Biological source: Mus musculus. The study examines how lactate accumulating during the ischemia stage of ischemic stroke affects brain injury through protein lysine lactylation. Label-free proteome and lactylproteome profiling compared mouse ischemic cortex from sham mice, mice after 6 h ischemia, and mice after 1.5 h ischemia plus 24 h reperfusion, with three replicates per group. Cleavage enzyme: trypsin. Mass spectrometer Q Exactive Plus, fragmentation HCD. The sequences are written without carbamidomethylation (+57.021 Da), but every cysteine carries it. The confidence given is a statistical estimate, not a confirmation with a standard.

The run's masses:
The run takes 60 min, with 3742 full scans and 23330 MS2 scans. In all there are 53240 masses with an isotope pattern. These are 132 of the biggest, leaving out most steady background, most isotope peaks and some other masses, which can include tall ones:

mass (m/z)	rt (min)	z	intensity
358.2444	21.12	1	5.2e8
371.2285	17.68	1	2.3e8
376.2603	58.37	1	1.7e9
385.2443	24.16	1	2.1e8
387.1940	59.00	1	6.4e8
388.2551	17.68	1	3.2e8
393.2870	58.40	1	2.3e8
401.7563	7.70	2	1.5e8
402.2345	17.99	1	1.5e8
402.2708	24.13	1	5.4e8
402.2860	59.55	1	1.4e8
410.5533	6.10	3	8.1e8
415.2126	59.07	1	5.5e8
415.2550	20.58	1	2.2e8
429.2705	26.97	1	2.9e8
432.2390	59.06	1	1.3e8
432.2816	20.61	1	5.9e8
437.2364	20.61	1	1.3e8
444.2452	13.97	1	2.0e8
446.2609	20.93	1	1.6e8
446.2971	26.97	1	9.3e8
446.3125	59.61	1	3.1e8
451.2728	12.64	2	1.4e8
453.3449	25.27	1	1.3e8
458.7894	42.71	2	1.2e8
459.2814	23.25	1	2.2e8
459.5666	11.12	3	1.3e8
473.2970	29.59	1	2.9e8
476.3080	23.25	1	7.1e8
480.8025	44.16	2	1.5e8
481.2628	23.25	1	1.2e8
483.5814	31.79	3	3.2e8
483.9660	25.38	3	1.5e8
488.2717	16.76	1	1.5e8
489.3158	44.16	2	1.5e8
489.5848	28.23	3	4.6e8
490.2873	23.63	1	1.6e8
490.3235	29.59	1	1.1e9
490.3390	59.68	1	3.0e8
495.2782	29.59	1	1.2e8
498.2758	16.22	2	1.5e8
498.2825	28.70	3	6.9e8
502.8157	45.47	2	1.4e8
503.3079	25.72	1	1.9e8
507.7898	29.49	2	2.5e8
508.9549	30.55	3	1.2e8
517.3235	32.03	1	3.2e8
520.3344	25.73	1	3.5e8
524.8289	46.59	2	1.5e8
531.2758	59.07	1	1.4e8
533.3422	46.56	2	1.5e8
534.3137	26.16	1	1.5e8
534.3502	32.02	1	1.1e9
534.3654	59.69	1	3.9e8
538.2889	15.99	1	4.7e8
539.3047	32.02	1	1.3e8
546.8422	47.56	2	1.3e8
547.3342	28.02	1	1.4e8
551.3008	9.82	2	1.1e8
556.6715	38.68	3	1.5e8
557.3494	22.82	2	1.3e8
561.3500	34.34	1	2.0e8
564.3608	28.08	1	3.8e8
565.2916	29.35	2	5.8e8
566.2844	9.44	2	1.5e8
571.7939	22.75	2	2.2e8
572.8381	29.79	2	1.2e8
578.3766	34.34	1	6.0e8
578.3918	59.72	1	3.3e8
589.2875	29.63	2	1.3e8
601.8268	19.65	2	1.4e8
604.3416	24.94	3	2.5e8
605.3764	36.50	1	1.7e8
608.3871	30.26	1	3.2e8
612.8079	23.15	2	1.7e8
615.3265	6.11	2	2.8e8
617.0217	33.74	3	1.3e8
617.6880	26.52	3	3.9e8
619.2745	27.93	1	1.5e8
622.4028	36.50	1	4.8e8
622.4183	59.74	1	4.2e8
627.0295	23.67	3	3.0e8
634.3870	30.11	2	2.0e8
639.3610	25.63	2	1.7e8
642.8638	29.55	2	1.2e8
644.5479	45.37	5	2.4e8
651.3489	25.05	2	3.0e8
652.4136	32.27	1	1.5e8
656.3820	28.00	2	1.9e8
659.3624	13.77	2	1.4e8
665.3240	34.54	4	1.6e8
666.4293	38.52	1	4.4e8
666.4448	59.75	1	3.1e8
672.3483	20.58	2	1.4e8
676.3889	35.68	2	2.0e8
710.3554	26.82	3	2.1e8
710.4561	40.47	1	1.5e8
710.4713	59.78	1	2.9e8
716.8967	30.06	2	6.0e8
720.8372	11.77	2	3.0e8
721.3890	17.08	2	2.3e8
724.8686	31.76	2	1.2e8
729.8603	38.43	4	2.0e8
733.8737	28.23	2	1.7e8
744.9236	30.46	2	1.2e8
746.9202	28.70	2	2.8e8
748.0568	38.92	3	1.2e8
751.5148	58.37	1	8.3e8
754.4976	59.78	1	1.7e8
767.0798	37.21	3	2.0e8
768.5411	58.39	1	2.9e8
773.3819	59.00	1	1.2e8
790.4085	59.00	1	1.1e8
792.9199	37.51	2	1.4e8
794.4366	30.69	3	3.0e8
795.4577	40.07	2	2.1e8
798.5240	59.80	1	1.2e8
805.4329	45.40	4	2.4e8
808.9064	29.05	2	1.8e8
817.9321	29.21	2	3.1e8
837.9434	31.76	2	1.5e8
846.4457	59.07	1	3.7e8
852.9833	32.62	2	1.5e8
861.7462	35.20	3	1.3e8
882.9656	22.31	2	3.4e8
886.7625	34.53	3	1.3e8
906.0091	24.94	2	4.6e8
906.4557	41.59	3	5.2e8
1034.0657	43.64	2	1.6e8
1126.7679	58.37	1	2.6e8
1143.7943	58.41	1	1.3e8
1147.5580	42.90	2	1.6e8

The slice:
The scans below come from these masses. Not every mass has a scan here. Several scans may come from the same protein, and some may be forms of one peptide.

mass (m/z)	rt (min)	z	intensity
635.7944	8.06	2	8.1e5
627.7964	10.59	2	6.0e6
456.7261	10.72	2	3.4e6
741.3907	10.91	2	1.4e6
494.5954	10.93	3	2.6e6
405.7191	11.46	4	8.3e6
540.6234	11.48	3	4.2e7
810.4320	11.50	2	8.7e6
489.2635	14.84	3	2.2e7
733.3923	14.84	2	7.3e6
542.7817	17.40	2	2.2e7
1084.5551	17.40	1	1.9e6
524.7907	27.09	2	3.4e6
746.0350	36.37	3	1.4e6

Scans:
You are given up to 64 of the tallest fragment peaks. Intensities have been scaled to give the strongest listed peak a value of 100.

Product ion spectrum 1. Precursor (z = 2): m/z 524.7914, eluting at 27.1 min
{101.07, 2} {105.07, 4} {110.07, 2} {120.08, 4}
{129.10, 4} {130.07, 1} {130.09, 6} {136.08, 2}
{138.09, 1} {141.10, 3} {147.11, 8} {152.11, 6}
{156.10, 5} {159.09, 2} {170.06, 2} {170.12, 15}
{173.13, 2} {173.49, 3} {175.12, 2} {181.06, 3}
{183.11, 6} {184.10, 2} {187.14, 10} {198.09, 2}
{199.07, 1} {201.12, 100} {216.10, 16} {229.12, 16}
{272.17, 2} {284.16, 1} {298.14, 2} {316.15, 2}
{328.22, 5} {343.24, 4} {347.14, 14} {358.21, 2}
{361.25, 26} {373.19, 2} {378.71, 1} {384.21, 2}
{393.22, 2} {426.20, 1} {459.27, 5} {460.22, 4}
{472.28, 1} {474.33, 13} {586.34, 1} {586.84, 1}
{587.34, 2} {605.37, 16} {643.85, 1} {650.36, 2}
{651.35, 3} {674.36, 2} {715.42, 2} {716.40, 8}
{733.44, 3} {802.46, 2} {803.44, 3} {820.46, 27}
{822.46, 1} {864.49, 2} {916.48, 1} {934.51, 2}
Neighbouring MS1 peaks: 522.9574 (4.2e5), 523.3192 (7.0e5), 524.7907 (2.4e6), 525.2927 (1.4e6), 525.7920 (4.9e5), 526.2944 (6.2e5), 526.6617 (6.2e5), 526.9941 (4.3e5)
Peak assignments:
| m/z | ion |
|---|---|
| 147.11 | y1 +K |
| 361.25 | y2 +K(hib) |
| 474.33 | y3 +L |
| 605.37 | y4 +M |
| 733.44 | y5 +Q |
| 820.46 | y6 +S |
| 229.12 | b2 +DL |
| 316.15 | b3 +S |
| 129.10 | y1-18 |
| 130.09 | y1-17 |
| 343.24 | y2-18 |
| 716.40 | y5-17 |
| 802.46 | y6-18 |
| 803.44 | y6-17 |
| 298.14 | b3-18 |
| 426.20 | b4-18 |
| 201.12 | a2 |
| 198.09 | internal SQ-18 |
| 216.10 | internal SQ |
| 328.22 | internal LK(hib) |
| 347.14 | internal SQM |
| 373.19 | internal QML |
| 459.27 | internal MLK(hib) |
| 101.07 | Q immonium |
Possible identities:
#1 DLSQMLK(hib)K | very likely, 90%
Source protein: Syntaxin-binding protein 1 (Stxbp1, O08599)

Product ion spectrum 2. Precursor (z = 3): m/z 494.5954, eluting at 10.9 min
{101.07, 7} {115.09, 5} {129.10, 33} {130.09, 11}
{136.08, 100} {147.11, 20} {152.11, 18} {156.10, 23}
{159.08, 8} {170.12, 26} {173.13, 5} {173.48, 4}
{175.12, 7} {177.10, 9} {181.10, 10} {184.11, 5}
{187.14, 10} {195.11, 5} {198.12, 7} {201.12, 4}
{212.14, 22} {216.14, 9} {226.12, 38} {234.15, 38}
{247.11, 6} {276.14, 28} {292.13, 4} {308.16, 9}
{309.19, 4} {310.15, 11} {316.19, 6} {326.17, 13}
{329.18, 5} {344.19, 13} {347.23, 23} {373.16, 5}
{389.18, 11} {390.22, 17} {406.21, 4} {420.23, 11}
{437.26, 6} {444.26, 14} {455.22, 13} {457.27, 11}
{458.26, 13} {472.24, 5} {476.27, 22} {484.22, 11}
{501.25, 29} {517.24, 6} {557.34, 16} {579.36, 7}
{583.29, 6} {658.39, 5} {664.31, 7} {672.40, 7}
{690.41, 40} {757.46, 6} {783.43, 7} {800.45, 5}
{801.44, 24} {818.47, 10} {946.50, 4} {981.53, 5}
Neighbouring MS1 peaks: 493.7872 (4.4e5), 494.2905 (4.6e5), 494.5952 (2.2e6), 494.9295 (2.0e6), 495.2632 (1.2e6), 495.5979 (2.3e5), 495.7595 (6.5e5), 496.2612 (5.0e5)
Peak assignments:
| m/z | ion |
|---|---|
| 147.11 | y1 +K |
| 234.15 | y2 +S |
| 347.23 | y3 +L |
| 476.27 | y4 +E |
| 690.41 | y5 +K(hib) |
| 818.47 | y6 +Q |
| 981.53 | y7 +Y |
| 276.14 | b2 +KM(ox) |
| 501.25 | b4 +PQ |
| 664.31 | b5 +Y |
| 129.10 | y1-18 |
| 130.09 | y1-17 |
| 216.14 | y2-18 |
| 458.26 | y4-18 |
| 800.45 | y6-18 |
| 801.44 | y6-17 |
| 212.14 | b2-64 |
| 309.19 | b3-64 |
| 484.22 | b4-17 |
| 173.13 | internal LS-28 |
| 198.12 | internal PQ-28 |
| 201.12 | internal LS |
| 226.12 | internal PQ |
| 292.13 | internal QY |
| 373.16 | internal M(ox)PQ |
| 389.18 | internal PQY |
| 457.27 | internal K(hib)EL |
| 472.24 | internal QK(hib)E |
| 517.24 | internal PQYQ |
| 101.07 | Q immonium |
| 136.08 | Y immonium |
Possible identities:
#1 KM(ox)PQYQK(hib)ELSK | very likely, 90%
Source protein: Syntaxin-binding protein 1 (Stxbp1, O08599)

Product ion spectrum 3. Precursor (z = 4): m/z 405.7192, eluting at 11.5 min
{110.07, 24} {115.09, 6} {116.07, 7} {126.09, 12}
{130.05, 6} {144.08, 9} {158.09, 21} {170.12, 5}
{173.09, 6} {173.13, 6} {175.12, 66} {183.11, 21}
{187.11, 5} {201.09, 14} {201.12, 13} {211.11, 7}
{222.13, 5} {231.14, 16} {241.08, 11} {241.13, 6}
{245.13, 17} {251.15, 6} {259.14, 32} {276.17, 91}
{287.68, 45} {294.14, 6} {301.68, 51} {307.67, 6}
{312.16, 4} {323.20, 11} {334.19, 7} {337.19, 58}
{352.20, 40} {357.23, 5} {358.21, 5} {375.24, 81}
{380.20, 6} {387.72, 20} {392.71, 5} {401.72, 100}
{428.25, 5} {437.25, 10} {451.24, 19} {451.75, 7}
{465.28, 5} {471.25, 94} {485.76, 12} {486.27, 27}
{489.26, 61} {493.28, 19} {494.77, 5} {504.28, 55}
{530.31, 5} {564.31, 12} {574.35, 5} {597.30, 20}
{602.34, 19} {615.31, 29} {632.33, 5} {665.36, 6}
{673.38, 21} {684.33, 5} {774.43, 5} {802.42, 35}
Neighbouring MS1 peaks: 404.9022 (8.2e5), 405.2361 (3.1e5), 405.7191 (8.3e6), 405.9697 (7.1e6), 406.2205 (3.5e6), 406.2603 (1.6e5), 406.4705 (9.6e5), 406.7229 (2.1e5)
Peak assignments:
| m/z | ion |
|---|---|
| 175.12 | y1 +R |
| 276.17 | y2 +T |
| 375.24 | y3 +V |
| 504.28 | y4 +E |
| 632.33 | y5 +Q |
| 352.20 | b2 +HK(hib) |
| 489.26 | b3 +H |
| 245.13 | b3^2 |
| 602.34 | b4 +I |
| 301.68 | b4^2 |
| 673.38 | b5 +A |
| 337.19 | b5^2 |
| 802.42 | b6 +E |
| 401.72 | b6^2 |
| 494.77 | b8^2 +VS |
| 158.09 | y1-17 |
| 259.14 | y2-17 |
| 357.23 | y3-18 |
| 358.21 | y3-17 |
| 486.27 | y4-18 |
| 615.31 | y5-17 |
| 307.67 | y5-18^2 |
| 334.19 | b2-18 |
| 471.25 | b3-18 |
| 392.71 | b6-18^2 |
| 485.76 | b8-18^2 |
| 574.35 | a4 |
| 774.43 | a6 |
| 173.09 | internal AE-28 |
| 173.13 | internal VT-28 |
| 183.11 | internal VT-18 |
| 187.11 | internal VS |
| 201.09 | internal AE |
| 201.12 | internal VT |
| 251.15 | internal HI |
| 465.28 | internal K(hib)HI |
| 110.07 | H immonium |
Possible identities:
#1 HK(hib)HIAEVSQEVTR | very likely, 90%
Source protein: Syntaxin-binding protein 1 (Stxbp1, O08599)

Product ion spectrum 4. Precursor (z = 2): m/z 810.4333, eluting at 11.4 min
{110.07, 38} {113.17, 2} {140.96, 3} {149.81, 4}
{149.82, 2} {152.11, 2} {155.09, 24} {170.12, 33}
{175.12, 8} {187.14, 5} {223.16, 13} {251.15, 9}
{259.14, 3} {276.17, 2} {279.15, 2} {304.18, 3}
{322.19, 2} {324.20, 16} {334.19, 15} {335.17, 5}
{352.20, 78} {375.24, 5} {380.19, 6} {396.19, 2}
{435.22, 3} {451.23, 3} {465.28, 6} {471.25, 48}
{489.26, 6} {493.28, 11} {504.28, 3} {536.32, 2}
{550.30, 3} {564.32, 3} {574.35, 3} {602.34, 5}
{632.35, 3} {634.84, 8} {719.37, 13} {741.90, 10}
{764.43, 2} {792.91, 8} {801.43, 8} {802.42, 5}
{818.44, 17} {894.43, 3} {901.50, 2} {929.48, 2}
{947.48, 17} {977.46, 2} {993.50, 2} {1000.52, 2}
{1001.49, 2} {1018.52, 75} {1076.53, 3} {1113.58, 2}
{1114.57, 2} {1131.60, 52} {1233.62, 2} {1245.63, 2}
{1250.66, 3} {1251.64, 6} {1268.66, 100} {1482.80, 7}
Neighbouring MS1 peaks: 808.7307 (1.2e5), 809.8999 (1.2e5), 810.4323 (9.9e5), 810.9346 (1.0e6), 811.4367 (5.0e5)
Same neutral mass as scan 3, in a different charge state and at about the same time. Recurring here: scan 3's b2, b3, b4, b6, y1, y2, y3 and y4.
Peak assignments:
| m/z | ion |
|---|---|
| 175.12 | y1 +R |
| 276.17 | y2 +T |
| 375.24 | y3 +V |
| 504.28 | y4 +E |
| 719.37 | y6 +SQ |
| 818.44 | y7 +V |
| 947.48 | y8 +E |
| 1018.52 | y9 +A |
| 1131.60 | y10 +I |
| 1268.66 | y11 +H |
| 634.84 | y11^2 |
| 1482.80 | y12 +K(hib) |
| 741.90 | y12^2 |
| 352.20 | b2 +HK(hib) |
| 489.26 | b3 +H |
| 602.34 | b4 +I |
| 802.42 | b6 +AE |
| 901.50 | b7 +V |
| 1245.63 | b10 +SQE |
| 259.14 | y2-17 |
| 1000.52 | y9-18 |
| 1001.49 | y9-17 |
| 1114.57 | y10-17 |
| 1250.66 | y11-18 |
| 1251.64 | y11-17 |
| 334.19 | b2-18 |
| 335.17 | b2-17 |
| 471.25 | b3-18 |
| 324.20 | a2 |
| 574.35 | a4 |
| 801.43 | precursor-18^2 |
| 223.16 | internal HI-28 |
| 251.15 | internal HI |
| 322.19 | internal HIA |
| 451.23 | internal HIAE |
| 465.28 | internal K(hib)HI |
| 536.32 | internal K(hib)HIA |
| 110.07 | H immonium |
Possible identities:
#1 HK(hib)HIAEVSQEVTR | very likely, 90%
Source protein: Syntaxin-binding protein 1 (Stxbp1, O08599)

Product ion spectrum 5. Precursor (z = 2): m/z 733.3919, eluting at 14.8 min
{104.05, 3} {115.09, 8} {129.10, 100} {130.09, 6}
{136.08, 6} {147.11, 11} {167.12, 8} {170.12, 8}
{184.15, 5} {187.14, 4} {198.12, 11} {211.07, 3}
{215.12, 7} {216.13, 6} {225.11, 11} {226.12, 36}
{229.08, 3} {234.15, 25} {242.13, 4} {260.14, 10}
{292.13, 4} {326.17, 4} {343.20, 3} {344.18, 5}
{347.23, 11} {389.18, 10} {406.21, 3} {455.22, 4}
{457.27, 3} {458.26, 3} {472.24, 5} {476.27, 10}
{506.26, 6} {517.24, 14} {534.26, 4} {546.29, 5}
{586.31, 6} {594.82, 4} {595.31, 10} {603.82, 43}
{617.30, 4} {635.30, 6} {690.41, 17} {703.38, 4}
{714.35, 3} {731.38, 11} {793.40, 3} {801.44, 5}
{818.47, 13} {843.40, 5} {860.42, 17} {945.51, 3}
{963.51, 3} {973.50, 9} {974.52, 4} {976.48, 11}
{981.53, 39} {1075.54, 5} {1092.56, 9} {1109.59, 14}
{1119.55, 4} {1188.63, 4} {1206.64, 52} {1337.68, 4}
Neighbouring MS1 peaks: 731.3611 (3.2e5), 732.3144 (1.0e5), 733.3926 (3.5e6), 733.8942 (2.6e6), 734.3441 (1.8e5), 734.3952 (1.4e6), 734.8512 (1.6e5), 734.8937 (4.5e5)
Relative to scan 2, the neutral mass is about 16.00 Da lighter. The peaks in common include scan 2's y1, y2, y3, y4, y5, y6 and y7. Shifted by that mass: scan 2's b2 to 260.14.
Peak assignments:
| m/z | ion |
|---|---|
| 147.11 | y1 +K |
| 234.15 | y2 +S |
| 347.23 | y3 +L |
| 476.27 | y4 +E |
| 690.41 | y5 +K(hib) |
| 818.47 | y6 +Q |
| 981.53 | y7 +Y |
| 1109.59 | y8 +Q |
| 1206.64 | y9 +P |
| 603.82 | y9^2 |
| 1337.68 | y10 +M |
| 260.14 | b2 +KM |
| 1119.55 | b8 |
| 129.10 | y1-18 |
| 130.09 | y1-17 |
| 216.13 | y2-18 |
| 458.26 | y4-18 |
| 801.44 | y6-17 |
| 963.51 | y7-18 |
| 1092.56 | y8-17 |
| 546.29 | y8-18^2 |
| 1188.63 | y9-18 |
| 594.82 | y9-18^2 |
| 595.31 | y9-17^2 |
| 242.13 | b2-18 |
| 198.12 | internal PQ-28 |
| 226.12 | internal PQ |
| 292.13 | internal QY |
| 326.17 | internal K(hib)E-18 |
| 343.20 | internal QK(hib) |
| 344.18 | internal K(hib)E |
| 389.18 | internal PQY |
| 457.27 | internal K(hib)EL |
| 472.24 | internal QK(hib)E |
| 506.26 | internal YQK(hib) |
| 517.24 | internal PQYQ |
| 635.30 | internal YQK(hib)E |
| 731.38 | internal PQYQK(hib) |
| 860.42 | internal PQYQK(hib)E |
| 104.05 | M immonium |
| 136.08 | Y immonium |
Possible identities:
#1 KMPQYQK(hib)ELSK | very likely, 90%
Source protein: Syntaxin-binding protein 1 (Stxbp1, O08599)

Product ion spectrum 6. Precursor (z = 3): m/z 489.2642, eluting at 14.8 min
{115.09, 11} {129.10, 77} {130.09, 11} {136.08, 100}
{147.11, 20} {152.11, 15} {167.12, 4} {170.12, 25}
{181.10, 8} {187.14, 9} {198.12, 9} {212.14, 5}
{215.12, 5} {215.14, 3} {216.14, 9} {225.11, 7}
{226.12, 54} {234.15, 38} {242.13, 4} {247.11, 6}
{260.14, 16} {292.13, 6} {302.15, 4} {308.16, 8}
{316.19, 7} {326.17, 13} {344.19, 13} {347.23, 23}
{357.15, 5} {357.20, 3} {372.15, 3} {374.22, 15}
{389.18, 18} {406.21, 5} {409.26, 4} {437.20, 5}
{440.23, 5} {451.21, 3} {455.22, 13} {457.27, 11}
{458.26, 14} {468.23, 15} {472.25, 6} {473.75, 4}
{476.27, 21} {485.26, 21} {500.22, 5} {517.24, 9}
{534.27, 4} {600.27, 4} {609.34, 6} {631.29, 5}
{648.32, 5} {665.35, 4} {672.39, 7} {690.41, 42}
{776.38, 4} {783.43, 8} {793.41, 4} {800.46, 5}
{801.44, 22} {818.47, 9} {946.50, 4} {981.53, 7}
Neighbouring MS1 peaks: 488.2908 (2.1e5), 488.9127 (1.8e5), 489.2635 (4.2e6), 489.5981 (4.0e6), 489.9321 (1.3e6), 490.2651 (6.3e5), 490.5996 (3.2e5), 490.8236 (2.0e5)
Same neutral mass as scan 5, at another charge and at about the same time. The peaks in common include that scan's b2, y1, y2, y3, y4, y5, y6 and y7.
Peak assignments:
| m/z | ion |
|---|---|
| 147.11 | y1 +K |
| 234.15 | y2 +S |
| 347.23 | y3 +L |
| 476.27 | y4 +E |
| 690.41 | y5 +K(hib) |
| 818.47 | y6 +Q |
| 981.53 | y7 +Y |
| 260.14 | b2 +KM |
| 485.26 | b4 +PQ |
| 648.32 | b5 +Y |
| 776.38 | b6 +Q |
| 129.10 | y1-18 |
| 130.09 | y1-17 |
| 216.14 | y2-18 |
| 458.26 | y4-18 |
| 672.39 | y5-18 |
| 800.46 | y6-18 |
| 801.44 | y6-17 |
| 242.13 | b2-18 |
| 468.23 | b4-17 |
| 631.29 | b5-17 |
| 198.12 | internal PQ-28 |
| 226.12 | internal PQ |
| 292.13 | internal QY |
| 389.18 | internal PQY |
| 457.27 | internal K(hib)EL |
| 517.24 | internal PQYQ |
| 136.08 | Y immonium |
Possible identities:
#1 KMPQYQK(hib)ELSK | very likely, 90%
Source protein: Syntaxin-binding protein 1 (Stxbp1, O08599)

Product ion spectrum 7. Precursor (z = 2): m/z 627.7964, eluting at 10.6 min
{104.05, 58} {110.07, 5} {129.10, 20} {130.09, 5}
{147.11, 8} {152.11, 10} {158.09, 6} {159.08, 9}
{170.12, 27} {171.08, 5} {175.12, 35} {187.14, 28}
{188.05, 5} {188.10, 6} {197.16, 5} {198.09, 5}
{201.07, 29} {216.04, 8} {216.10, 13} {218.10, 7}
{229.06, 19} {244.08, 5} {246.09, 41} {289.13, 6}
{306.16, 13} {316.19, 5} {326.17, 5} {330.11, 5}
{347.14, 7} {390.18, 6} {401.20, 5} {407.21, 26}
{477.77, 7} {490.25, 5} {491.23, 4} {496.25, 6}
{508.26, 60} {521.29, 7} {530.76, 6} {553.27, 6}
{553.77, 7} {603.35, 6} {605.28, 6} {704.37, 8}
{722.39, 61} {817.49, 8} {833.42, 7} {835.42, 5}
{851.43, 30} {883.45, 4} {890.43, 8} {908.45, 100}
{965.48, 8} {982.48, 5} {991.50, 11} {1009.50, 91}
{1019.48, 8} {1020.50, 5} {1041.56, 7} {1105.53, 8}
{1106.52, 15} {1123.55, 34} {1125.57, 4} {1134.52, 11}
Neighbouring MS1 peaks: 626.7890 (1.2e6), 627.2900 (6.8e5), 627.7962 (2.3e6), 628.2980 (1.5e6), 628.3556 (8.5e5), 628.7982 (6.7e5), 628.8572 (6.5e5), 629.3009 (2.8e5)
Peak assignments:
| m/z | ion |
|---|---|
| 175.12 | y1 +R |
| 306.16 | y2 +M |
| 407.21 | y3 +T |
| 508.26 | y4 +T |
| 722.39 | y5 +K(hib) |
| 851.43 | y6 +E |
| 908.45 | y7 +G |
| 1009.50 | y8 +T |
| 1123.55 | y9 +N |
| 246.09 | b2 +MN |
| 347.14 | b3 +T |
| 158.09 | y1-17 |
| 289.13 | y2-17 |
| 390.18 | y3-17 |
| 491.23 | y4-17 |
| 704.37 | y5-18 |
| 833.42 | y6-18 |
| 991.50 | y8-18 |
| 496.25 | y8-18^2 |
| 1105.53 | y9-18 |
| 1106.52 | y9-17 |
| 553.27 | y9-18^2 |
| 229.06 | b2-17 |
| 330.11 | b3-17 |
| 218.10 | a2 |
| 159.08 | internal TG |
| 188.10 | internal NT-28 |
| 198.09 | internal NT-18 |
| 216.10 | internal NT |
| 316.19 | internal K(hib)T |
| 401.20 | internal GEK(hib) |
| 104.05 | M immonium |
Possible identities:
#1 MNTGEK(hib)TTMR | very likely, 90%
Source protein: Syntaxin-binding protein 1 (Stxbp1, O08599)

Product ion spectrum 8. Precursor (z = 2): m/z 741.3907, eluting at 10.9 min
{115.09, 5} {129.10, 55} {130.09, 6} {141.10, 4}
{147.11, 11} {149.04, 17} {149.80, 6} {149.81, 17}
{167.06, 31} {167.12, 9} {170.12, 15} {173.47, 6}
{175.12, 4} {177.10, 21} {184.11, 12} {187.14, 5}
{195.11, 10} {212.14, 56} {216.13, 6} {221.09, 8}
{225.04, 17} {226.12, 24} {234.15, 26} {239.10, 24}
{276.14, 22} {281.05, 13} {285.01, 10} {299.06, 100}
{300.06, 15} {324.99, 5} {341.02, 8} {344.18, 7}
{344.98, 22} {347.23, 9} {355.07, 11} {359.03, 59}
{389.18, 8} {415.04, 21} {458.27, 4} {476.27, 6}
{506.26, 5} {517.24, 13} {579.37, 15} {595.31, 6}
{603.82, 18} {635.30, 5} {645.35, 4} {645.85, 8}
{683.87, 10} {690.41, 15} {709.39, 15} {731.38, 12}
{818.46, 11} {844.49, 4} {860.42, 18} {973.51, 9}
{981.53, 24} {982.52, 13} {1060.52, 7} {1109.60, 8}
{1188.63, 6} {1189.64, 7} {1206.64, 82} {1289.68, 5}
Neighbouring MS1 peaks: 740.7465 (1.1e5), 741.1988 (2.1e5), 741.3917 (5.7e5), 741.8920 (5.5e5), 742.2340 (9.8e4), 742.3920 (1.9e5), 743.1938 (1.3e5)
Same neutral mass as scan 2, at another charge and at about the same time. Recurring here: that scan's b2, y1, y2, y3, y4, y5, y6 and y7.
Peak assignments:
| m/z | ion |
|---|---|
| 147.11 | y1 +K |
| 234.15 | y2 +S |
| 347.23 | y3 +L |
| 476.27 | y4 +E |
| 690.41 | y5 +K(hib) |
| 818.46 | y6 +Q |
| 981.53 | y7 +Y |
| 1109.60 | y8 +Q |
| 1206.64 | y9 +P |
| 603.82 | y9^2 |
| 276.14 | b2 +KM(ox) |
| 129.10 | y1-18 |
| 130.09 | y1-17 |
| 216.13 | y2-18 |
| 458.27 | y4-18 |
| 1188.63 | y9-18 |
| 595.31 | y9-17^2 |
| 1289.68 | y10-64 |
| 212.14 | b2-64 |
| 709.39 | precursor-64^2 |
| 389.18 | internal PQY |
| 506.26 | internal YQK(hib) |
| 517.24 | internal PQYQ |
| 635.30 | internal YQK(hib)E |
| 731.38 | internal PQYQK(hib) |
| 860.42 | internal PQYQK(hib)E |
| 1189.64 | y9-18 iso1 |
Possible identities:
#1 KM(ox)PQYQK(hib)ELSK | very likely, 90%
Source protein: Syntaxin-binding protein 1 (Stxbp1, O08599)

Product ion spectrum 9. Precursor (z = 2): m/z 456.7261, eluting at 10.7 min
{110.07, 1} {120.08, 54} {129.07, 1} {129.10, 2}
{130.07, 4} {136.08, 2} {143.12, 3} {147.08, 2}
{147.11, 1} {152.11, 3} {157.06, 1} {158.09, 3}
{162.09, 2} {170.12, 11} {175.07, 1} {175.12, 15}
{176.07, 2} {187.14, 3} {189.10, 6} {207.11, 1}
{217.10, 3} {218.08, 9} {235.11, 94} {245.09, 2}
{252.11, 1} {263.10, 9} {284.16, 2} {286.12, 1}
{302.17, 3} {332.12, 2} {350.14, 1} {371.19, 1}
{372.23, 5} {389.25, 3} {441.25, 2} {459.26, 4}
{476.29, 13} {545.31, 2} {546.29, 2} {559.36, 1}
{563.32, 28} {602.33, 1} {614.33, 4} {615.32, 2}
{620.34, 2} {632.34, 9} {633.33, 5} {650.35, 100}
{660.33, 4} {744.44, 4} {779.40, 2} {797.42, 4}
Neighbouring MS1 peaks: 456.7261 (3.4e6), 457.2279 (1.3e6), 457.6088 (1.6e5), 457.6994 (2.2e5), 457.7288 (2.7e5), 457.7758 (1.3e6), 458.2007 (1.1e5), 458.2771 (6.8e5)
Peak assignments:
| m/z | ion |
|---|---|
| 175.12 | y1 +R |
| 389.25 | y2 +K(hib) |
| 476.29 | y3 +S |
| 563.32 | y4 +S |
| 650.35 | y5 +S |
| 797.42 | y6 +F |
| 263.10 | b2 +DF |
| 350.14 | b3 +S |
| 158.09 | y1-17 |
| 372.23 | y2-17 |
| 459.26 | y3-17 |
| 545.31 | y4-18 |
| 546.29 | y4-17 |
| 632.34 | y5-18 |
| 779.40 | y6-18 |
| 245.09 | b2-18 |
| 332.12 | b3-18 |
| 235.11 | a2 |
| 147.08 | internal SS-28 |
| 157.06 | internal SS-18 |
| 175.07 | internal SS |
| 284.16 | internal SK(hib)-18 |
| 302.17 | internal SK(hib) |
| 120.08 | F immonium |
Possible identities:
#1 DFSSSK(hib)R | very likely, 90%
Source protein: Syntaxin-binding protein 1 (Stxbp1, O08599)

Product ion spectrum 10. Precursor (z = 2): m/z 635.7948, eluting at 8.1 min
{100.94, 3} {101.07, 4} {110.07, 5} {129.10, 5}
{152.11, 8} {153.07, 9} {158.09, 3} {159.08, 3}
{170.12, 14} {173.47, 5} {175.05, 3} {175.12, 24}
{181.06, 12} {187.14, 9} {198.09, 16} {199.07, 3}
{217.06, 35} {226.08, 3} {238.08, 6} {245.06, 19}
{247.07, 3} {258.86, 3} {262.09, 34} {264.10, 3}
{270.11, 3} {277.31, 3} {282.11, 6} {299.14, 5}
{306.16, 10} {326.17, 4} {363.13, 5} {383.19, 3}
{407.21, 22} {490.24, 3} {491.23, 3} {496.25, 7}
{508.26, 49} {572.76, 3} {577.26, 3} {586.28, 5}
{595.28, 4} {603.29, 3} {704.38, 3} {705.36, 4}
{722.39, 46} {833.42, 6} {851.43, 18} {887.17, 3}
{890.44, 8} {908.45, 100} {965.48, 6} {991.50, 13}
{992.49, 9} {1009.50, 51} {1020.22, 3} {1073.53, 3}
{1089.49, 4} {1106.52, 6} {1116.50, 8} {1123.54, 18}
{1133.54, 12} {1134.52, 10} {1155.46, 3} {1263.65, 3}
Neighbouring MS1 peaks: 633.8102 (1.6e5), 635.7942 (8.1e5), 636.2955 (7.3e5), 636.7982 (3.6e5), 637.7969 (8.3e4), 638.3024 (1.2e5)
Against scan 7, this peptide measures about 16.00 Da heavier. Shared peaks include that scan's y2, y3, y4, y5, y6, y7, y8 and y9. Moved by the same mass: that scan's b2 to 262.09, b3 to 363.13.
Peak assignments:
| m/z | ion |
|---|---|
| 175.12 | y1 +R |
| 306.16 | y2 +M |
| 407.21 | y3 +T |
| 508.26 | y4 +T |
| 722.39 | y5 +K(hib) |
| 851.43 | y6 +E |
| 908.45 | y7 +G |
| 1009.50 | y8 +T |
| 1123.54 | y9 +N |
| 262.09 | b2 +M(ox)N |
| 363.13 | b3 +T |
| 158.09 | y1-17 |
| 490.24 | y4-18 |
| 491.23 | y4-17 |
| 704.38 | y5-18 |
| 705.36 | y5-17 |
| 833.42 | y6-18 |
| 890.44 | y7-18 |
| 991.50 | y8-18 |
| 496.25 | y8-18^2 |
| 1106.52 | y9-17 |
| 198.09 | b2-64 |
| 245.06 | b2-17 |
| 299.14 | b3-64 |
| 159.08 | internal TG |
Possible identities:
#1 M(ox)NTGEK(hib)TTMR | very likely, 90%
Source protein: Syntaxin-binding protein 1 (Stxbp1, O08599)

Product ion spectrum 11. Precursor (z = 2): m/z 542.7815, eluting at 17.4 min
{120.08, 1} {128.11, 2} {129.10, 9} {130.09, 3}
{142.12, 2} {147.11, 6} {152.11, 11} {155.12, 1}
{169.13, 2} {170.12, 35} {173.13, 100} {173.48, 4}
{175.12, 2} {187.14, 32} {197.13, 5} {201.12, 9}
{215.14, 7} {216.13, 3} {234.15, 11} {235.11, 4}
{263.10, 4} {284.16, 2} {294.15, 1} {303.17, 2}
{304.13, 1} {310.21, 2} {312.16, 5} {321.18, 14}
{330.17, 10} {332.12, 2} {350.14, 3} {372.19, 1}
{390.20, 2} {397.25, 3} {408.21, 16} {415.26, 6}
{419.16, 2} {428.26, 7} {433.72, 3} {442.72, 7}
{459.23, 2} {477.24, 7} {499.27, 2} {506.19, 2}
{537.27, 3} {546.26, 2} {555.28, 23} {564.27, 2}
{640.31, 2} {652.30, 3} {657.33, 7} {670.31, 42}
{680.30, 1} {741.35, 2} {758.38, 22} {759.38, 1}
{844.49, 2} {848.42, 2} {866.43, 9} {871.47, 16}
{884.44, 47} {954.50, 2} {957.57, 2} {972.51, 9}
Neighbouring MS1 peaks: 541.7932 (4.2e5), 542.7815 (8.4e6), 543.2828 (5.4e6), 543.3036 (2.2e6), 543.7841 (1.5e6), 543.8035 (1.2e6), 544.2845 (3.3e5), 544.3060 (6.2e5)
Peak assignments:
| m/z | ion |
|---|---|
| 147.11 | y1 +K |
| 234.15 | y2 +S |
| 321.18 | y3 +S |
| 408.21 | y4 +S |
| 555.28 | y5 +F |
| 670.31 | y6 +D |
| 884.44 | y7 +K(hib) |
| 442.72 | y7^2 |
| 499.27 | y8^2 +L |
| 201.12 | b2 +SL |
| 415.26 | b3 +K(hib) |
| 129.10 | y1-18 |
| 130.09 | y1-17 |
| 216.13 | y2-18 |
| 303.17 | y3-18 |
| 390.20 | y4-18 |
| 537.27 | y5-18 |
| 652.30 | y6-18 |
| 866.43 | y7-18 |
| 433.72 | y7-18^2 |
| 397.25 | b3-18 |
| 173.13 | a2 |
| 235.11 | internal FS |
| 263.10 | internal DF |
| 330.17 | internal K(hib)D |
| 332.12 | internal DFS-18 |
| 350.14 | internal DFS |
| 477.24 | internal K(hib)DF |
| 564.27 | internal K(hib)DFS |
| 120.08 | F immonium |
Possible identities:
#1 SLK(hib)DFSSSK | very likely, 90%
Source protein: Syntaxin-binding protein 1 (Stxbp1, O08599)

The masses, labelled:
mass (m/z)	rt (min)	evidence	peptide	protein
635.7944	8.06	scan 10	M(ox)NTGEK(hib)TTMR	Stxbp1
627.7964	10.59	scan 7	MNTGEK(hib)TTMR	Stxbp1
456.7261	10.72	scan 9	DFSSSK(hib)R	Stxbp1
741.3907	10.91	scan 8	KM(ox)PQYQK(hib)ELSK	Stxbp1
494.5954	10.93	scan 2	KM(ox)PQYQK(hib)ELSK	Stxbp1
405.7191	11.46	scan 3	HK(hib)HIAEVSQEVTR	Stxbp1
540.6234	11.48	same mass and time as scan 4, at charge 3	HK(hib)HIAEVSQEVTR	Stxbp1
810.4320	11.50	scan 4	HK(hib)HIAEVSQEVTR	Stxbp1
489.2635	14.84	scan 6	KMPQYQK(hib)ELSK	Stxbp1
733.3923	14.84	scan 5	KMPQYQK(hib)ELSK	Stxbp1
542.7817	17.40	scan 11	SLK(hib)DFSSSK	Stxbp1
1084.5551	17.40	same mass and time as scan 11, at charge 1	SLK(hib)DFSSSK	Stxbp1
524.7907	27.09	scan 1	DLSQMLK(hib)K	Stxbp1
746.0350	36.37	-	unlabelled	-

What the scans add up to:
- Scans 1, 2, 3, 4, 5, 6, 7, 8, 9, 10 and 11: 6 peptides of Syntaxin-binding protein 1 (Stxbp1, O08599). These scans cover residues 293-343 of its 594 residues.